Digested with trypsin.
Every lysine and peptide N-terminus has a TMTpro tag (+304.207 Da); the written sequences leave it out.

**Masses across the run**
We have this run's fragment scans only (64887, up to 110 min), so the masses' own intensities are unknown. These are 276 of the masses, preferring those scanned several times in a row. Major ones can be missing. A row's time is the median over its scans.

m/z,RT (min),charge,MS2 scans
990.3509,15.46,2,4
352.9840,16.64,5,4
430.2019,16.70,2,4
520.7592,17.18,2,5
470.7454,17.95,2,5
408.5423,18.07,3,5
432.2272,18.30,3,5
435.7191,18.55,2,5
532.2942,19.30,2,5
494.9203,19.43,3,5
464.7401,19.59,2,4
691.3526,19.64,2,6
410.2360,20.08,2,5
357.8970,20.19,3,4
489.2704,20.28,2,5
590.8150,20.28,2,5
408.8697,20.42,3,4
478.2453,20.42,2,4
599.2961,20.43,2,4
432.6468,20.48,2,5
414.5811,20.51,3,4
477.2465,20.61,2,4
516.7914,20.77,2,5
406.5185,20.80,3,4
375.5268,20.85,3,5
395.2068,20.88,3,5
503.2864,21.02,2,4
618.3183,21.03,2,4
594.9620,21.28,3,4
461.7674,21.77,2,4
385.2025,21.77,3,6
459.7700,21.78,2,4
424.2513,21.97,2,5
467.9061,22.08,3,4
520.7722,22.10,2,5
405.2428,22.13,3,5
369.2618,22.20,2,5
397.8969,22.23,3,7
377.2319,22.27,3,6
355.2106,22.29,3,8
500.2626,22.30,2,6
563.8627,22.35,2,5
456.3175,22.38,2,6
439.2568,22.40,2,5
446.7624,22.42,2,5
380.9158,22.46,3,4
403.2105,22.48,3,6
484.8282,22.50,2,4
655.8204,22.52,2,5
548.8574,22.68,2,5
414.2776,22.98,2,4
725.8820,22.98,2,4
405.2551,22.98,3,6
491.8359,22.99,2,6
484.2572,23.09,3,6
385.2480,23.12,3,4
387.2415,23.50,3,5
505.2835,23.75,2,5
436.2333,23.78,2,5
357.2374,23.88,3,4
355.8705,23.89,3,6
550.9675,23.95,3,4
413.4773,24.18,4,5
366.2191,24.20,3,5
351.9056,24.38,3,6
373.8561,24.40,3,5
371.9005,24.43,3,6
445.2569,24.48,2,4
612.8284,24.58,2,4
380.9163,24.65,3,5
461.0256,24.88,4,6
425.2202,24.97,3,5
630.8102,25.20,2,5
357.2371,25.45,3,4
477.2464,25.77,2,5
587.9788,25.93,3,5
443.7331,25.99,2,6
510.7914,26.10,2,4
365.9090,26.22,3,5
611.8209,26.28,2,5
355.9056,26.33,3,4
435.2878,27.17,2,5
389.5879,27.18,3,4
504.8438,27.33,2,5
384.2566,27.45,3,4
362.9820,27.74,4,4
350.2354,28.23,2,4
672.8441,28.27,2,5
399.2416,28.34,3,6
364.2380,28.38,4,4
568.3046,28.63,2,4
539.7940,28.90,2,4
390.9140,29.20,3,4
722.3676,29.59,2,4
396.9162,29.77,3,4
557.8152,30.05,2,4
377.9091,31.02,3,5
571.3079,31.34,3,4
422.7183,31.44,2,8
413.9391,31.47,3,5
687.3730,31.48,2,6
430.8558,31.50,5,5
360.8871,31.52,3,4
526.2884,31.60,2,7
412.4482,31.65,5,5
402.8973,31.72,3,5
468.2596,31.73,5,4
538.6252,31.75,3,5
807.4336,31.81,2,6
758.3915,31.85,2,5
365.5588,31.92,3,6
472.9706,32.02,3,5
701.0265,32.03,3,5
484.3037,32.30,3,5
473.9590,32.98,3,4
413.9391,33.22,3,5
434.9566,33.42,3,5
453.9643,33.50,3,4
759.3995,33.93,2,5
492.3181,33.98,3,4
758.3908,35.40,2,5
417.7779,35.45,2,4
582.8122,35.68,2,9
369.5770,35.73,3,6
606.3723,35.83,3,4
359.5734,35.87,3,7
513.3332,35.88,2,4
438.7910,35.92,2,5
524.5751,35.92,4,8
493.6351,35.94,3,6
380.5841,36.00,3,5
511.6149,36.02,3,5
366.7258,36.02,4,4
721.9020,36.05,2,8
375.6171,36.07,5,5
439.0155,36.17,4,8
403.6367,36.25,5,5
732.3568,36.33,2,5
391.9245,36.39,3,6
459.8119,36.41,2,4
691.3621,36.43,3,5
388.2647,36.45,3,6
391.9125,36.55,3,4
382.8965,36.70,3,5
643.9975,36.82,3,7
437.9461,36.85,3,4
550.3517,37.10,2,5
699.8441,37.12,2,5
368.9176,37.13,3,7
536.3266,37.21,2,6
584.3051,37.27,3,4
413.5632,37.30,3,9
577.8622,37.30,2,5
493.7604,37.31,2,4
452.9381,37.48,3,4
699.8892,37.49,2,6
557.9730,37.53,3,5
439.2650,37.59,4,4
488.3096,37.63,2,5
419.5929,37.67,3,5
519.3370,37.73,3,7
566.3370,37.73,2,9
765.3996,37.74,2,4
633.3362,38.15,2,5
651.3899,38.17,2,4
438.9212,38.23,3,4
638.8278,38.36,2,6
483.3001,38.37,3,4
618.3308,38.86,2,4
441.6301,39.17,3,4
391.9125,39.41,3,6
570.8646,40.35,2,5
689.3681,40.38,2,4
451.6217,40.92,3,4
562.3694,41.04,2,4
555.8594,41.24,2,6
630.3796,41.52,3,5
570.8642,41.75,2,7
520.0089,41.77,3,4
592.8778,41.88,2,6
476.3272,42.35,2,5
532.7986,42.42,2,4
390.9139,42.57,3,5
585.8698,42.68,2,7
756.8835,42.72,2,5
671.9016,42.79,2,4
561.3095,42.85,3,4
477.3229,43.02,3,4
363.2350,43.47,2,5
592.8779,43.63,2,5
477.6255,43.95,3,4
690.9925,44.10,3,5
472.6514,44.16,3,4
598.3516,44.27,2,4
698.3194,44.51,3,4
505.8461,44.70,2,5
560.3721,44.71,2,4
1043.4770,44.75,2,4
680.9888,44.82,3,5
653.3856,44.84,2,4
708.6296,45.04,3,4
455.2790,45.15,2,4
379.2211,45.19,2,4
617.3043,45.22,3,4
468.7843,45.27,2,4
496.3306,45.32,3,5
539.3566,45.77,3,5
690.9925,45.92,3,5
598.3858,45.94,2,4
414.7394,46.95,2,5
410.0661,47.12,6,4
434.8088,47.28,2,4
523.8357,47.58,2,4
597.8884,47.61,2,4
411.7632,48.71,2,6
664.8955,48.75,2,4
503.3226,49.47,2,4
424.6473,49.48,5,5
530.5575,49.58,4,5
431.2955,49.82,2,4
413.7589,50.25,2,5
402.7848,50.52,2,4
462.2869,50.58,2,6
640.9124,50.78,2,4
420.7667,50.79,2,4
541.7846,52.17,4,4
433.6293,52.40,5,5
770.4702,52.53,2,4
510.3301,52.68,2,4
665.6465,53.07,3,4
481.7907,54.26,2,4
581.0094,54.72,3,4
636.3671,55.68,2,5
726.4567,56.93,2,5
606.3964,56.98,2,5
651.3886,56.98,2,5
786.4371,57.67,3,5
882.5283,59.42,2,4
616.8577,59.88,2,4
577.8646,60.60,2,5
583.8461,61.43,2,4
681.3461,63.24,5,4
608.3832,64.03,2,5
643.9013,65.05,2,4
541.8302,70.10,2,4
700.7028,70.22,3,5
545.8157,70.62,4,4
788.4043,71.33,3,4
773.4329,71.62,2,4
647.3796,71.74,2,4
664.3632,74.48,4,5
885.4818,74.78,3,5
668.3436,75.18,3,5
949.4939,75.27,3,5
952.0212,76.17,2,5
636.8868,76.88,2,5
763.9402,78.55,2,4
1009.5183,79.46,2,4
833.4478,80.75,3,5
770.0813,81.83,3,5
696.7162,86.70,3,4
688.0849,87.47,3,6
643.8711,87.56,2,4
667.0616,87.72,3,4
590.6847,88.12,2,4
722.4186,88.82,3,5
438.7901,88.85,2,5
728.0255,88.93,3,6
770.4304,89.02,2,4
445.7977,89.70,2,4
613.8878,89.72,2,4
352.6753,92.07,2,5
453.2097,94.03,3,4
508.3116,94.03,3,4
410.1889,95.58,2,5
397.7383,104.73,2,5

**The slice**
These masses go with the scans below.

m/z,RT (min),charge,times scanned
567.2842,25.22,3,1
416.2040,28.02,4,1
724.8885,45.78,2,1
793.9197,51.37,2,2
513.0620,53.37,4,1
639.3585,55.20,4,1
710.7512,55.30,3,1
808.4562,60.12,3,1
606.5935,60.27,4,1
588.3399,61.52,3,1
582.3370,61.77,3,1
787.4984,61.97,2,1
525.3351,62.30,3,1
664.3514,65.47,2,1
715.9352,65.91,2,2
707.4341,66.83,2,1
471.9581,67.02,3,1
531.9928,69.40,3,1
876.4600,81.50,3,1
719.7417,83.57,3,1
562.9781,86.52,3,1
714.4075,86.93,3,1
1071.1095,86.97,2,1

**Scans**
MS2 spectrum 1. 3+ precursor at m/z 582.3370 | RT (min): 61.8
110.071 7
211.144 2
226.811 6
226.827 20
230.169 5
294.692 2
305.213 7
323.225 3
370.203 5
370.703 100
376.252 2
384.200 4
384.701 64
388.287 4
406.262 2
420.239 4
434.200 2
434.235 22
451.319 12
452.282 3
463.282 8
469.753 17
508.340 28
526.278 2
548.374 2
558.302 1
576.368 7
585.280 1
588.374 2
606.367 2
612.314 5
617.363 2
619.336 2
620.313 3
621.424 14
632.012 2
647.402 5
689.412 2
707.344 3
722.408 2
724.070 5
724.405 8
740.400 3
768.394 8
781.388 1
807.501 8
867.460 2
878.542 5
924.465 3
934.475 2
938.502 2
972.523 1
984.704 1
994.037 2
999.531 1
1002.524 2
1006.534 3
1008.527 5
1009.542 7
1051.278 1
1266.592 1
Putative peptide: ATD[Dehydrated]GHVAWLGK
Posterior probability: 50%
Next best: AT[Dehydrated]DGHVAWLGK 35%
The site of the modification is ambiguous.
Peak assignments (first sequence):
m/z 110.071: immonium H
m/z 305.213: intact tag
m/z 376.252: b1+
m/z 384.701: b5++
m/z 434.235: b6++
m/z 451.319: y1+
m/z 469.753: b7++
m/z 508.340: y2+
m/z 619.336: b9++
m/z 621.424: y3+
m/z 740.400: a5+
m/z 768.394: b5+
m/z 807.501: y4+
m/z 867.460: b6+
m/z 878.542: y5+
m/z 938.502: b7+

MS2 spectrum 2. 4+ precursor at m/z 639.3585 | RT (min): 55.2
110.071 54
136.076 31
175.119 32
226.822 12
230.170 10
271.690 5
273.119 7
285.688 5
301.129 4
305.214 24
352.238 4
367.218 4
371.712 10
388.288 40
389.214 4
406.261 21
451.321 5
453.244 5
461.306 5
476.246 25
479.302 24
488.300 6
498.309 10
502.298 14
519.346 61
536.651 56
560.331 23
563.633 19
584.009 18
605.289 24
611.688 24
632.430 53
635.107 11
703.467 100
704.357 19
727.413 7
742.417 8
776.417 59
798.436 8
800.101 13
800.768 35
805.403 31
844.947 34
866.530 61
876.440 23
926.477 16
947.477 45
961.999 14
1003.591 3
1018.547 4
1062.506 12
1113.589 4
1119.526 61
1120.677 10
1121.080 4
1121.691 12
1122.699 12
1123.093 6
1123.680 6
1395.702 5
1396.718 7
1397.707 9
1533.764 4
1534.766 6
Putative peptide: TLIAYHKGDAATVESVDR
Posterior probability: 99%
Next best: n/a
Peak assignments:
m/z 110.071: immonium H
m/z 136.076: immonium Y
m/z 175.119: y1+
m/z 273.119: y2-NH3+
m/z 301.129: int(YH)
m/z 305.214: intact tag
m/z 389.214: y3+
m/z 406.261: b1+
m/z 476.246: y4+
m/z 479.302: b7+++
m/z 498.309: b8+++
m/z 502.298: b6++
m/z 519.346: b2+
m/z 536.651: b9+++
m/z 560.331: b10+++
m/z 563.633: y13+++
m/z 584.009: b11+++
m/z 605.289: y5+
m/z 632.430: b3+
m/z 635.107: parent-NH3++++
m/z 703.467: b4+
m/z 704.357: y6+
m/z 742.417: int(HKGD)
m/z 776.417: y12++
m/z 805.403: y7+
m/z 844.947: y13++
m/z 866.530: b5+
m/z 876.440: y8+
m/z 926.477: y14++
m/z 947.477: y9+
m/z 961.999: y15++
m/z 1003.591: b6+
m/z 1018.547: y16++
m/z 1062.506: y10+
m/z 1119.526: y11+

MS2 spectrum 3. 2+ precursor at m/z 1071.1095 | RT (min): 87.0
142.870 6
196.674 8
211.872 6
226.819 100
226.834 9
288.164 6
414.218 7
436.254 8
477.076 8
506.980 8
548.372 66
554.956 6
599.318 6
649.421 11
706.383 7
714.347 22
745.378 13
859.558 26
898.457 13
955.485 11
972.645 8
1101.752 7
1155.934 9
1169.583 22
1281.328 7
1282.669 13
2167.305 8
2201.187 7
Putative peptide: MYDLAGVDLPLTPK
Posterior probability: 99%
Next best: n/a
Peak assignments:
m/z 436.254: b1+
m/z 548.372: y2+
m/z 599.318: b2+
m/z 649.421: y3+
m/z 714.347: b3+
m/z 859.558: y5+
m/z 898.457: b5+
m/z 955.485: b6+
m/z 972.645: y6+
m/z 1169.583: b8+
m/z 1282.669: b9+

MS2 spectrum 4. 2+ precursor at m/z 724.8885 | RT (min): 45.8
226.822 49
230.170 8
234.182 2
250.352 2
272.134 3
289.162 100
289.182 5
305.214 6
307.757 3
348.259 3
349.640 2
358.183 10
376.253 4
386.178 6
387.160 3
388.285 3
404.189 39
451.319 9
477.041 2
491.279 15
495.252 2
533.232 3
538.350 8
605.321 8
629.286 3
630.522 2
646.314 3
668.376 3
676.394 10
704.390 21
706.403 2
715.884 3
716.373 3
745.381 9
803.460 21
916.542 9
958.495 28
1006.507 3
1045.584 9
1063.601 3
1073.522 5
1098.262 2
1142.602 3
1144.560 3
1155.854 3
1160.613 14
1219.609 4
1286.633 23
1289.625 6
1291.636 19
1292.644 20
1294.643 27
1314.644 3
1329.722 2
Putative peptide: ADNVVLEN[Deamidated]GGR
Posterior probability: 99%
Next best: n/a
Peak assignments:
m/z 272.134: y3-NH3+
m/z 289.162: y3+
m/z 305.214: intact tag
m/z 348.259: a1+
m/z 376.253: b1+
m/z 386.178: y4-H2O+
m/z 387.160: y4-NH3+
m/z 404.189: y4+
m/z 491.279: b2+
m/z 533.232: y5+
m/z 605.321: b3+
m/z 629.286: y6-NH3+
m/z 646.314: y6+
m/z 676.394: a4+
m/z 704.390: b4+
m/z 715.884: parent-H2O++
m/z 716.373: parent-NH3++
m/z 745.381: y7+
m/z 803.460: b5+
m/z 916.542: b6+
m/z 958.495: y9+
m/z 1045.584: b7+
m/z 1073.522: y10+
m/z 1142.602: b8-H2O+
m/z 1160.613: b8+

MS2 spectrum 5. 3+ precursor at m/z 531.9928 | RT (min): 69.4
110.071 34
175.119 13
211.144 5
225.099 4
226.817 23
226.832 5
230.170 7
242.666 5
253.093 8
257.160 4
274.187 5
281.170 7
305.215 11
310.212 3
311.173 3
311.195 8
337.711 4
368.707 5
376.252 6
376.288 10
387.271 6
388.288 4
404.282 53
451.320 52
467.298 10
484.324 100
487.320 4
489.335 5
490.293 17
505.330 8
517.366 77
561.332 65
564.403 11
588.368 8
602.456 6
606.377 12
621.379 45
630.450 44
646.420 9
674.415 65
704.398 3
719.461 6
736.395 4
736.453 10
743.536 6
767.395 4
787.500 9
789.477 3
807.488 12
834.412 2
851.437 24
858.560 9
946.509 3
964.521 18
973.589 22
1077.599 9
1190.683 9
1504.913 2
Putative peptide: VLIIDDHPIVR
Posterior probability: 99%
Next best: n/a
Peak assignments:
m/z 110.071: immonium H
m/z 175.119: y1+
m/z 211.144: int(PI)
m/z 225.099: int(DH-CO)
m/z 242.666: y4++
m/z 253.093: int(DH)
m/z 257.160: y2-NH3+
m/z 274.187: y2+
m/z 305.215: intact tag
m/z 310.212: int(PIV)
m/z 311.195: y5++
m/z 368.707: y6++
m/z 376.288: a1+
m/z 387.271: y3+
m/z 404.282: b1+
m/z 467.298: y4-NH3+
m/z 484.324: y4+
m/z 517.366: b2+
m/z 602.456: a3+
m/z 621.379: y5+
m/z 630.450: b3+
m/z 743.536: b4+
m/z 834.412: y7-NH3+
m/z 851.437: y7+
m/z 858.560: b5+
m/z 946.509: y8-H2O+
m/z 964.521: y8+
m/z 973.589: b6+
m/z 1077.599: y9+
m/z 1190.683: y10+

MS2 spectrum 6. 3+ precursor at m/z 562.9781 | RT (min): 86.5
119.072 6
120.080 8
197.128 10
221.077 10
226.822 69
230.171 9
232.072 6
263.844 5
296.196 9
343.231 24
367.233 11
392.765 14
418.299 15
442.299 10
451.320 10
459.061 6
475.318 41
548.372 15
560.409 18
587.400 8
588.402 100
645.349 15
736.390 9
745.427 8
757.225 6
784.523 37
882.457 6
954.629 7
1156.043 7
Putative peptide: unknown

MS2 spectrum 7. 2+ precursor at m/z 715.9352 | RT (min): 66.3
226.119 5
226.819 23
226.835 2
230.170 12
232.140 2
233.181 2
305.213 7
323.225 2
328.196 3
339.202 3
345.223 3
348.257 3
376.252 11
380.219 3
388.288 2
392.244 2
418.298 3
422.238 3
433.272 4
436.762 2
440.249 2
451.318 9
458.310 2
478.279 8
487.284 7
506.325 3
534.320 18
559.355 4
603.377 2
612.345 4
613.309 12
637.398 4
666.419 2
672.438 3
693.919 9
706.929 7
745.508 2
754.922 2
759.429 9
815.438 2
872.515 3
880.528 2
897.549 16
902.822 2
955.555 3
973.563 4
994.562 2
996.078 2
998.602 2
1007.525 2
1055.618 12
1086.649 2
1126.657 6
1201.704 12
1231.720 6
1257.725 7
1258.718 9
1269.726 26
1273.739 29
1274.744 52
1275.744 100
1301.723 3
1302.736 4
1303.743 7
Putative peptide: AGTPQITILGR
Posterior probability: 99%
Next best: n/a
Peak assignments:
m/z 232.140: y2+
m/z 305.213: intact tag
m/z 328.196: y3-NH3+
m/z 339.202: int(PQI)
m/z 345.223: y3+
m/z 348.257: a1+
m/z 376.252: b1+
m/z 433.272: b2+
m/z 440.249: int(TPQI)
m/z 458.310: y4+
m/z 506.325: a3+
m/z 534.320: b3+
m/z 559.355: y5+
m/z 666.419: int(PQITIL)
m/z 672.438: y6+
m/z 706.929: parent-H2O++
m/z 759.429: b5+
m/z 872.515: b6+
m/z 880.528: y8-NH3+
m/z 897.549: y8+
m/z 955.555: b7-H2O+
m/z 973.563: b7+
m/z 998.602: y9+
m/z 1055.618: y10+
m/z 1086.649: b8+

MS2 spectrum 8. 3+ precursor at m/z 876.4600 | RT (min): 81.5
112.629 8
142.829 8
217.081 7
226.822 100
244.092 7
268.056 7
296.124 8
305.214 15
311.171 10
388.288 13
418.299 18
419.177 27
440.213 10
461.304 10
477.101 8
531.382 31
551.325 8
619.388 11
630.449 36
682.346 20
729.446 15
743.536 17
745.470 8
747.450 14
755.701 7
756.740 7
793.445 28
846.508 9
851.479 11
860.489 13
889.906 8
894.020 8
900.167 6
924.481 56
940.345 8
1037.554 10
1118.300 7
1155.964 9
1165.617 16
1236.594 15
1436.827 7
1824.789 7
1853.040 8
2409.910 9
Putative peptide: M[Oxidation]VIEMPVNEVGAWKPSES
Posterior probability: 90%
Next best: n/a
Peak assignments:
m/z 217.081: y2-H2O+
m/z 305.214: intact tag
m/z 311.171: int(PVN)
m/z 419.177: y4+
m/z 440.213: int(PVNE)
m/z 729.446: b4-CH4SO+
m/z 747.450: int(GAWK)
m/z 793.445: b4+
m/z 851.479: y5+
m/z 860.489: b5-CH4SO+
m/z 924.481: b5+
m/z 1037.554: y6+
m/z 1165.617: y8+

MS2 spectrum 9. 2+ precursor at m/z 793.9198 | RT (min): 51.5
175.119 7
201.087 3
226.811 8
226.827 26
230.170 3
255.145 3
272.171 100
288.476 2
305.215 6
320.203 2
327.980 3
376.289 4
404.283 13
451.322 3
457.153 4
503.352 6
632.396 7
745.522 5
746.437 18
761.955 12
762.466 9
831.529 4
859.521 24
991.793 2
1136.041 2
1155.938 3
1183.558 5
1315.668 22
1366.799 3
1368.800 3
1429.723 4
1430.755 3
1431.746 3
Putative peptide: VVENIPEDDPR
Posterior probability: 99%
Next best: n/a
Peak assignments:
m/z 175.119: y1+
m/z 255.145: y2-NH3+
m/z 272.171: y2+
m/z 305.215: intact tag
m/z 376.289: a1+
m/z 404.283: b1+
m/z 457.153: int(PEDD)
m/z 503.352: b2+
m/z 632.396: b3+
m/z 746.437: b4+
m/z 831.529: a5+
m/z 859.521: b5+
m/z 1183.558: y10+
m/z 1315.668: b9+

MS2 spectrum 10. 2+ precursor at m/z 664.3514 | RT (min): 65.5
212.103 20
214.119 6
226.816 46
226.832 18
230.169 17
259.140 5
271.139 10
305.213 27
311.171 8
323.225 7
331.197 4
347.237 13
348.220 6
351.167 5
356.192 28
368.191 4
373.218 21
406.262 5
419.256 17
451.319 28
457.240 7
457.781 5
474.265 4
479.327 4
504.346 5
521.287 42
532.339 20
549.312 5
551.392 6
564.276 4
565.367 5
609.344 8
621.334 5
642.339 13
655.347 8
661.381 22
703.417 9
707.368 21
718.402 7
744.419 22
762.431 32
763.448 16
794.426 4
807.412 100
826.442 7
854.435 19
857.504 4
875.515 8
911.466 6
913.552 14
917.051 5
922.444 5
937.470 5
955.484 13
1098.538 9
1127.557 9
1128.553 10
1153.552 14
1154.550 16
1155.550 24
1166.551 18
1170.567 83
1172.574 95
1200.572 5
Putative peptide: TDWFTPTR
Posterior probability: 99%
Next best: n/a
Peak assignments:
m/z 259.140: y2-NH3+
m/z 305.213: intact tag
m/z 311.171: y5++
m/z 356.192: y3-NH3+
m/z 373.218: y3+
m/z 406.262: b1+
m/z 457.240: y4-NH3+
m/z 474.265: y4+
m/z 521.287: b2+
m/z 621.334: y5+
m/z 655.347: parent-H2O++
m/z 707.368: b3+
m/z 807.412: y6+
m/z 826.442: a4+
m/z 854.435: b4+
m/z 922.444: y7+
m/z 937.470: b5-H2O+
m/z 955.484: b5+

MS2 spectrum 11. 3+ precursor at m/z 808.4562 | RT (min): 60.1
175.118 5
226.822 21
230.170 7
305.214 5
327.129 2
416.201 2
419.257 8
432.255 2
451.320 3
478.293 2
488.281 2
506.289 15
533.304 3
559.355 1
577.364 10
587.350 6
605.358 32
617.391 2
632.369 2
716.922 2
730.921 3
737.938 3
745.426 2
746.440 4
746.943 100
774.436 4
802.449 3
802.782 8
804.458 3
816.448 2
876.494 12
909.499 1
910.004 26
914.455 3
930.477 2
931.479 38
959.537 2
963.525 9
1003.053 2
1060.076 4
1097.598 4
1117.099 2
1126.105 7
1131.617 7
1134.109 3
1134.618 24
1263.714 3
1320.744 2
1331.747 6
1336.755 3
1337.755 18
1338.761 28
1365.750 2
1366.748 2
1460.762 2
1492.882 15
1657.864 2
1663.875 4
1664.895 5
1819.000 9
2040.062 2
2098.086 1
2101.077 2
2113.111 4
Putative peptide: NSVPNDPKSPFVTSGIR
Posterior probability: 99%
Next best: n/a
Peak assignments:
m/z 175.118: y1+
m/z 305.214: intact tag
m/z 327.129: int(PND)
m/z 419.257: b1+
m/z 432.255: y4+
m/z 478.293: a2+
m/z 488.281: b2-H2O+
m/z 506.289: b2+
m/z 533.304: y5+
m/z 577.364: a3+
m/z 587.350: b3-H2O+
m/z 605.358: b3+
m/z 617.391: int(PKS)
m/z 632.369: y6+
m/z 730.921: b8++
m/z 737.938: y11-H2O++
m/z 746.943: y11++
m/z 774.436: b9++
m/z 802.449: parent-H2O+++
m/z 802.782: parent-NH3+++
m/z 804.458: y12++
m/z 816.448: b5+
m/z 876.494: y8+
m/z 910.004: y14++
m/z 914.455: b6-NH3+
m/z 931.479: b6+
m/z 959.537: y15++
m/z 963.525: y9+
m/z 1003.053: y16++
m/z 1060.076: b15-NH3++
m/z 1492.882: y11+
m/z 1819.000: y14+

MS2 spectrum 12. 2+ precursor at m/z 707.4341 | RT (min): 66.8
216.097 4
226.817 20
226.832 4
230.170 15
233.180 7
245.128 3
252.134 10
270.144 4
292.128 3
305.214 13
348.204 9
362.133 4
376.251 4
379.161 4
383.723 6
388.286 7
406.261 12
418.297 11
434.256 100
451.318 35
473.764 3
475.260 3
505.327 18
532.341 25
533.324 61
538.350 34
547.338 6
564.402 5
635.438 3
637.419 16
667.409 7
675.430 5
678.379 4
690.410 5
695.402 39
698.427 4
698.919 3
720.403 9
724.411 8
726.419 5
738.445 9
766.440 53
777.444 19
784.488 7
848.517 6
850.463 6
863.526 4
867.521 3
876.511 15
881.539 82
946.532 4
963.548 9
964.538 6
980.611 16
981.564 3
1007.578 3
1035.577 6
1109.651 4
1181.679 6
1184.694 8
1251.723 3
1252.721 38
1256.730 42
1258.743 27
Putative peptide: EVPFVSK
Posterior probability: 99%
Next best: n/a
Peak assignments:
m/z 245.128: int(PF)
m/z 305.214: intact tag
m/z 406.261: a1+
m/z 434.256: b1+
m/z 451.318: y1+
m/z 505.327: a2+
m/z 533.324: b2+
m/z 538.350: y2+
m/z 637.419: y3+
m/z 698.427: parent-H2O++
m/z 698.919: parent-NH3++
m/z 777.444: b4+
m/z 784.488: y4+
m/z 848.517: a5+
m/z 863.526: y5-H2O+
m/z 876.511: b5+
m/z 881.539: y5+
m/z 963.548: b6+
m/z 980.611: y6+

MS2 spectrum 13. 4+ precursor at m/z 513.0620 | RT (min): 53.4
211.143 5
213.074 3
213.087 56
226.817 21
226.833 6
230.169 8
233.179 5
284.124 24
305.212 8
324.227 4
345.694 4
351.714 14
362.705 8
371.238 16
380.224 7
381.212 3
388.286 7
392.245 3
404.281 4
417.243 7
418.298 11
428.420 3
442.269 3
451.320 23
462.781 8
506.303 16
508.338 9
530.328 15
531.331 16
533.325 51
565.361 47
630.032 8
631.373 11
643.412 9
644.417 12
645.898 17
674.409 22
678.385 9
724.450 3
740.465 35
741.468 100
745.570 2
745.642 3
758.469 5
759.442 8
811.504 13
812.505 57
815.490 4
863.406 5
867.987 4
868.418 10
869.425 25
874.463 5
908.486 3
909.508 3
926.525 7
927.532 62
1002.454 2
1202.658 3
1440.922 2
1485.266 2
Putative peptide: LDPLKDGHGGK
Posterior probability: 99%
Next best: n/a
Peak assignments:
m/z 305.212: intact tag
m/z 351.714: y4++
m/z 380.224: y5++
m/z 418.298: b1+
m/z 451.320: y1+
m/z 506.303: y9+++
m/z 508.338: y2+
m/z 533.325: b2+
m/z 565.361: y3+
m/z 645.898: b6++
m/z 674.409: b7++
m/z 758.469: int(DPLK)
m/z 759.442: y5+
m/z 815.490: int(PLKDG)
m/z 874.463: y6+

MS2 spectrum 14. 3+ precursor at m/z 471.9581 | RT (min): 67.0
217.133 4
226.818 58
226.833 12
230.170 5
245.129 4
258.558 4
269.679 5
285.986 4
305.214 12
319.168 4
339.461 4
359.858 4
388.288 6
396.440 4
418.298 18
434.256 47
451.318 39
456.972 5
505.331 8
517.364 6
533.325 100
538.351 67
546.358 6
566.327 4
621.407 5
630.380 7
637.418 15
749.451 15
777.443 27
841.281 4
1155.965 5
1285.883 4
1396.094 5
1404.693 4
Same neutral mass as scan 12, at another charge and at about the same time. The peaks in common include that scan's b1+, b2+, b4+, y1+, y2+ and y3+.
Putative peptide: EVPFVSK
Posterior probability: 98%
Next best: n/a
Peak assignments:
m/z 217.133: int(PF-CO)
m/z 245.129: int(PF)
m/z 269.679: y2++
m/z 305.214: intact tag
m/z 434.256: b1+
m/z 451.318: y1+
m/z 505.331: a2+
m/z 533.325: b2+
m/z 538.351: y2+
m/z 630.380: b3+
m/z 637.418: y3+
m/z 749.451: a4+
m/z 777.443: b4+

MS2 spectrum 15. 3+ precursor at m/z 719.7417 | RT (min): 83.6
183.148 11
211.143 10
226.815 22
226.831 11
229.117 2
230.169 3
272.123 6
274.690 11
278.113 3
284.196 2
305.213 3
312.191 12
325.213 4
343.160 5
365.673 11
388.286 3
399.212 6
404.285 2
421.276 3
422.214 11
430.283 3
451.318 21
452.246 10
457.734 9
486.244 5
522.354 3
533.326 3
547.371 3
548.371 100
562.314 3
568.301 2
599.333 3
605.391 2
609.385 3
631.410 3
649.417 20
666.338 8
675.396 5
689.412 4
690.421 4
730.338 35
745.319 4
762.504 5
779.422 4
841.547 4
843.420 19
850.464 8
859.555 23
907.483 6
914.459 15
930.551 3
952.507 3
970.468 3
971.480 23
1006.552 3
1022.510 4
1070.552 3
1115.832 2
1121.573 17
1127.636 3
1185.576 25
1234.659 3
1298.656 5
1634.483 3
Against scan 3, this peptide measures about 16.00 Da heavier. Recurring here: that scan's y2+, y3+ and y5+. Shifted by that mass: scan 3's b1+ to 452.246, b3+ to 730.338, b5+ to 914.459, b6+ to 971.480, b8+ to 1185.576.
Putative peptide: M[Oxidation]YDLAGVDLPLTPK
Posterior probability: 99%
Next best: n/a
Peak assignments:
m/z 183.148: int(LP-CO)
m/z 211.143: int(LP)
m/z 229.117: int(DL)
m/z 272.123: int(GVD)
m/z 274.690: y2++
m/z 305.213: intact tag
m/z 312.191: int(PLT)
m/z 325.213: y3++
m/z 343.160: int(AGVD)
m/z 421.276: y5-H2O++
m/z 430.283: y5++
m/z 451.318: y1+
m/z 452.246: b1+
m/z 548.371: y2+
m/z 631.410: y3-H2O+
m/z 649.417: y3+
m/z 666.338: b3-CH4SO+
m/z 730.338: b3+
m/z 762.504: y4+
m/z 779.422: b4-CH4SO+
m/z 841.547: y5-H2O+
m/z 843.420: b4+
m/z 850.464: b5-CH4SO+
m/z 859.555: y5+
m/z 907.483: b6-CH4SO+
m/z 914.459: b5+
m/z 971.480: b6+
m/z 1006.552: b7-CH4SO+
m/z 1070.552: b7+
m/z 1121.573: b8-CH4SO+
m/z 1185.576: b8+
m/z 1234.659: b9-CH4SO+
m/z 1298.656: b9+

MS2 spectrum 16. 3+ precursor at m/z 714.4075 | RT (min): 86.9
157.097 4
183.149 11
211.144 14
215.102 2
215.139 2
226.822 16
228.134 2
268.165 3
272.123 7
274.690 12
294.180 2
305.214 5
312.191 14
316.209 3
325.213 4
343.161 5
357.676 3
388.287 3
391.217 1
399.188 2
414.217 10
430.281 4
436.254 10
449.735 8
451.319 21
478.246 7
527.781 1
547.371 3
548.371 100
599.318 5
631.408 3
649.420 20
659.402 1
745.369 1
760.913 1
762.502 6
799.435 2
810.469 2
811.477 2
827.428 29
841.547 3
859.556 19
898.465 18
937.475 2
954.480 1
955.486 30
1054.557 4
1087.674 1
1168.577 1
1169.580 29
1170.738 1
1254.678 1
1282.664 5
Same neutral mass as scan 3, in a different charge state and at about the same time. Recurring here: that scan's b2+, b5+, b6+, b8+, b9+, y2+, y3+ and y5+.
Putative peptide: MYDLAGVDLPLTPK
Posterior probability: 99%
Next best: n/a
Peak assignments:
m/z 157.097: int(GV)
m/z 183.149: int(LP-CO)
m/z 211.144: int(LP)
m/z 215.102: int(VD)
m/z 215.139: int(LT)
m/z 228.134: int(AGV)
m/z 272.123: int(GVD)
m/z 274.690: y2++
m/z 294.180: int(PLT-H2O)
m/z 305.214: intact tag
m/z 312.191: int(PLT)
m/z 316.209: y3-H2O++
m/z 325.213: y3++
m/z 343.161: int(AGVD)
m/z 430.281: y5++
m/z 436.254: b1+
m/z 451.319: y1+
m/z 548.371: y2+
m/z 599.318: b2+
m/z 631.408: y3-H2O+
m/z 649.420: y3+
m/z 762.502: y4+
m/z 799.435: a4+
m/z 827.428: b4+
m/z 841.547: y5-H2O+
m/z 859.556: y5+
m/z 898.465: b5+
m/z 937.475: b6-H2O+
m/z 955.486: b6+
m/z 1054.557: b7+
m/z 1087.674: y7+
m/z 1169.580: b8+
m/z 1254.678: a9+
m/z 1282.664: b9+

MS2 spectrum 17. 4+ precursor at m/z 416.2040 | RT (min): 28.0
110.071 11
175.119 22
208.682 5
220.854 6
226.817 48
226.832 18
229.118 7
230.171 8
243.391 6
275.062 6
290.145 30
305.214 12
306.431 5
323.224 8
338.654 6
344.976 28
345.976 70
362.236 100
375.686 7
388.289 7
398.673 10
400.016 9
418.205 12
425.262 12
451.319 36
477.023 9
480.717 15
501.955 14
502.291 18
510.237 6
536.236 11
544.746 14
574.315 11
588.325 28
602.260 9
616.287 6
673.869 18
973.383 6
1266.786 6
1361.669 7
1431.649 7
Putative peptide: GPDQFHDRDDR
Posterior probability: 99%
Next best: n/a
Peak assignments:
m/z 110.071: immonium H
m/z 175.119: y1+
m/z 290.145: y2+
m/z 305.214: intact tag
m/z 338.654: y5++
m/z 362.236: b1+
m/z 398.673: y6-NH3++
m/z 480.717: y7++
m/z 536.236: y8-NH3++
m/z 544.746: y8++
m/z 574.315: b3+
m/z 602.260: y9++

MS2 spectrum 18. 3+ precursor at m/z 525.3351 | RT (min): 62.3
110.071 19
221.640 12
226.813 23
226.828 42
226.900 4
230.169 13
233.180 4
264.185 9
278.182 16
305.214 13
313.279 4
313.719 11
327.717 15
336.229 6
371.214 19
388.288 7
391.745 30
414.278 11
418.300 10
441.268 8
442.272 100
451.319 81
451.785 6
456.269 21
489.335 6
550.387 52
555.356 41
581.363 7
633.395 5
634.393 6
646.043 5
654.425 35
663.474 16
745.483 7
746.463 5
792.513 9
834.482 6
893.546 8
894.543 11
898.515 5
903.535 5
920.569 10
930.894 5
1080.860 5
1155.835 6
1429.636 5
Putative peptide: HLVQELVK
Posterior probability: 99%
Next best: n/a
Peak assignments:
m/z 110.071: immonium H
m/z 221.640: b1++
m/z 278.182: b2++
m/z 305.214: intact tag
m/z 327.717: b3++
m/z 391.745: b4++
m/z 414.278: a1+
m/z 442.272: b1+
m/z 451.319: y1+
m/z 451.785: y5-H2O++
m/z 456.269: b5++
m/z 550.387: y2+
m/z 555.356: b2+
m/z 654.425: b3+
m/z 663.474: y3+
m/z 792.513: y4+
m/z 920.569: y5+

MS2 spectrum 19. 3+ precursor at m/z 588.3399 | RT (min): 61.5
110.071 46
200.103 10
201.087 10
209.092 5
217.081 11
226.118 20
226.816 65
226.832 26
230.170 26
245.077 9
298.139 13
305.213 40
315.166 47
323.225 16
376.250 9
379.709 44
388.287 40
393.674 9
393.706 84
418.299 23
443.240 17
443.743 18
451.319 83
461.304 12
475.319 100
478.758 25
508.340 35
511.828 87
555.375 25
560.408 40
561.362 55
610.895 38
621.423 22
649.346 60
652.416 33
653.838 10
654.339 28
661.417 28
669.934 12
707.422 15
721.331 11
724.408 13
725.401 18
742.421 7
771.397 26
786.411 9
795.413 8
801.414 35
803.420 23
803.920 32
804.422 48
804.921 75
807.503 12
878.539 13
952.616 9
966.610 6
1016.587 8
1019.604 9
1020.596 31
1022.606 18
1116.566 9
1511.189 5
Putative peptide: ATDGHVAWLGK
Posterior probability: 99%
Next best: n/a
Peak assignments:
m/z 110.071: immonium H
m/z 305.213: intact tag
m/z 376.250: b1+
m/z 393.706: b5++
m/z 443.240: b6++
m/z 443.743: b6++ iso1
m/z 451.319: y1+
m/z 478.758: b7++
m/z 508.340: y2+
m/z 621.423: y3+
m/z 649.346: b4+
m/z 786.411: b5+
m/z 807.503: y4+
m/z 878.539: y5+

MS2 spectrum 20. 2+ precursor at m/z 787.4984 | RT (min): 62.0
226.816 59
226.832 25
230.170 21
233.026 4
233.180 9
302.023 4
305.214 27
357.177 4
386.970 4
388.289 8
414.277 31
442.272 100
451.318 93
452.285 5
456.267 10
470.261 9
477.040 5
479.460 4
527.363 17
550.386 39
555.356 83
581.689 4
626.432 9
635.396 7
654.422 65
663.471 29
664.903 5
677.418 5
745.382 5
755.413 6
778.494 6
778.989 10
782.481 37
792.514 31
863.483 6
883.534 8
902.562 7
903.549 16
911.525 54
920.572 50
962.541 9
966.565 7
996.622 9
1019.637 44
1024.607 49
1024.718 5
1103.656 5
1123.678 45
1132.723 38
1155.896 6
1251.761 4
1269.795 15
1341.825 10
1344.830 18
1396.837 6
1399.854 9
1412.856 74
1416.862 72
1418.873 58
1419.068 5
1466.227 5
The same neutral mass as scan 18, in a different charge state and at about the same time. The peaks in common include that scan's b2+, b3+, b5++, y1+, y2+, y3+, y4+ and y5+.
Putative peptide: HLVQELVK
Posterior probability: 99%
Next best: n/a
Peak assignments:
m/z 305.214: intact tag
m/z 357.177: int(VQE)
m/z 414.277: a1+
m/z 442.272: b1+
m/z 451.318: y1+
m/z 456.267: b5++
m/z 470.261: int(LVQE)
m/z 527.363: a2+
m/z 550.386: y2+
m/z 555.356: b2+
m/z 626.432: a3+
m/z 654.422: b3+
m/z 663.471: y3+
m/z 778.494: parent-H2O++
m/z 778.989: parent-NH3++
m/z 782.481: b4+
m/z 792.514: y4+
m/z 883.534: a5+
m/z 902.562: y5-H2O+
m/z 903.549: y5-NH3+
m/z 911.525: b5+
m/z 920.572: y5+
m/z 1019.637: y6+
m/z 1024.607: b6+
m/z 1123.678: b7+
m/z 1132.723: y7+

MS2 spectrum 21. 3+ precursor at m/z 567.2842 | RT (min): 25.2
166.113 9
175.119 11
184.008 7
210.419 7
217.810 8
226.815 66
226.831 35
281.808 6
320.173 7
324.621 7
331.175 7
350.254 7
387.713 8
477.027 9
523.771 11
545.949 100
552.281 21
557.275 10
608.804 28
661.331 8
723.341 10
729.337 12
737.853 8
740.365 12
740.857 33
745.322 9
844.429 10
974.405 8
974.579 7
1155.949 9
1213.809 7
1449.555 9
Putative peptide: DSM[Oxidation]GQSLSGGERR
Posterior probability: 90%
Next best: n/a
Peak assignments:
m/z 166.113: y2++
m/z 175.119: y1+
m/z 331.175: y6++
m/z 387.713: y7++
m/z 523.771: y10++
m/z 545.949: parent-CH4SO+++
m/z 557.275: y5-NH3+
m/z 661.331: y6+
m/z 844.429: y8-NH3+

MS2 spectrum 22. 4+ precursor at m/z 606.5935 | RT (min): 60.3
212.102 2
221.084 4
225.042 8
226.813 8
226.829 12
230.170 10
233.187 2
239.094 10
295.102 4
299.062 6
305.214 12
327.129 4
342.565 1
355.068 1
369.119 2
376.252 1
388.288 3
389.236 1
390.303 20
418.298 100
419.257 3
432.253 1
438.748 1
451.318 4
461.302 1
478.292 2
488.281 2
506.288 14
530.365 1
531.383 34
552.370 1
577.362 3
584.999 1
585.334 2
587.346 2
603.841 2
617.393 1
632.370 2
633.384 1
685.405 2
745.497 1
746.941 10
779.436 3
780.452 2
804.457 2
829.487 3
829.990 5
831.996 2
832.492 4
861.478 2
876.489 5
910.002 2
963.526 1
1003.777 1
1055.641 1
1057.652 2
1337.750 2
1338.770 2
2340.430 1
Same neutral mass as scan 11, in a different charge state and at about the same time. Recurring here: that scan's b2+, y4+, y6+, y8+, y9+, y11++, y12++ and y14++.
Putative peptide: NSVPNDPKSPFVTSGIR
Posterior probability: 99%
Next best: n/a
Peak assignments:
m/z 305.214: intact tag
m/z 419.257: b1+
m/z 432.253: y4+
m/z 438.748: y8++
m/z 478.292: a2+
m/z 488.281: b2-H2O+
m/z 506.288: b2+
m/z 577.362: a3+
m/z 587.346: b3-H2O+
m/z 632.370: y6+
m/z 746.941: y11++
m/z 779.436: y7+
m/z 804.457: y12++
m/z 861.478: y13++
m/z 876.489: y8+
m/z 910.002: y14++
m/z 963.526: y9+

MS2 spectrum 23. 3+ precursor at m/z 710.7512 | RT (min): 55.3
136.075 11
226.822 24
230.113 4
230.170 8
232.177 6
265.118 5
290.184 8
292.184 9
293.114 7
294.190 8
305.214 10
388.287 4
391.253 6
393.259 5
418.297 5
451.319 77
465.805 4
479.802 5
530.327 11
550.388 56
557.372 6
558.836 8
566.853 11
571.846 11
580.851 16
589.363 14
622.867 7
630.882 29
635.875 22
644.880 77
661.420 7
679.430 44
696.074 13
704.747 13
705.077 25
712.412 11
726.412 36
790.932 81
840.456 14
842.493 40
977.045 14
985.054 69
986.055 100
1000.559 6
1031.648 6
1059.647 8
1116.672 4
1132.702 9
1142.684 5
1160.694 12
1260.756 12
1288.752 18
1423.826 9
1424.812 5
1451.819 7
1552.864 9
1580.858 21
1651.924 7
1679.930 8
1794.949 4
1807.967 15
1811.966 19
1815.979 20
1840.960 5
Putative peptide: LRPSVTTTQYEVK
Posterior probability: 99%
Next best: n/a
Peak assignments:
m/z 136.075: immonium Y
m/z 230.113: int(TQ)
m/z 265.118: int(YE-CO)
m/z 293.114: int(YE)
m/z 305.214: intact tag
m/z 418.297: b1+
m/z 451.319: y1+
m/z 479.802: b6++
m/z 530.327: b7++
m/z 550.388: y2+
m/z 557.372: b2-NH3+
m/z 571.846: b8-H2O++
m/z 580.851: b8++
m/z 635.875: b9-H2O++
m/z 644.880: b9++
m/z 661.420: y3-H2O+
m/z 679.430: y3+
m/z 704.747: parent-H2O+++
m/z 705.077: parent-NH3+++
m/z 726.412: b10++
m/z 790.932: b11++
m/z 842.493: y4+
m/z 1031.648: a7+
m/z 1059.647: b7+
m/z 1132.702: a8+
m/z 1142.684: b8-H2O+
m/z 1160.694: b8+
m/z 1260.756: a9+
m/z 1288.752: b9+
m/z 1423.826: a10+
m/z 1451.819: b10+
m/z 1552.864: a11+
m/z 1580.858: b11+
m/z 1651.924: a12+
m/z 1679.930: b12+

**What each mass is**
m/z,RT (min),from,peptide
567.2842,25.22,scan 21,DSM[Oxidation]GQSLSGGERR
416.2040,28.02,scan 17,GPDQFHDRDDR
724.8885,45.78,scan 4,ADNVVLEN[Deamidated]GGR
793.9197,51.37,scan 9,VVENIPEDDPR
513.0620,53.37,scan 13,LDPLKDGHGGK
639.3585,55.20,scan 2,TLIAYHKGDAATVESVDR
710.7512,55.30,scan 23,LRPSVTTTQYEVK
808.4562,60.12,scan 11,NSVPNDPKSPFVTSGIR
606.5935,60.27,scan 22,NSVPNDPKSPFVTSGIR
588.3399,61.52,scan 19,ATDGHVAWLGK
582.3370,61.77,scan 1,ATD[Dehydrated]GHVAWLGK (site uncertain)
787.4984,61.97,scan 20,HLVQELVK
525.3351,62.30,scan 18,HLVQELVK
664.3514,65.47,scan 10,TDWFTPTR
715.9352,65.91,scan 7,AGTPQITILGR
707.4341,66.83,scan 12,EVPFVSK
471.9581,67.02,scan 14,EVPFVSK
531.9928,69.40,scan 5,VLIIDDHPIVR
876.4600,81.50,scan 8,M[Oxidation]VIEMPVNEVGAWKPSES
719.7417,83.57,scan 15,M[Oxidation]YDLAGVDLPLTPK
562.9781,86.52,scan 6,unlabelled
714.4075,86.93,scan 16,MYDLAGVDLPLTPK
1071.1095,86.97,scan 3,MYDLAGVDLPLTPK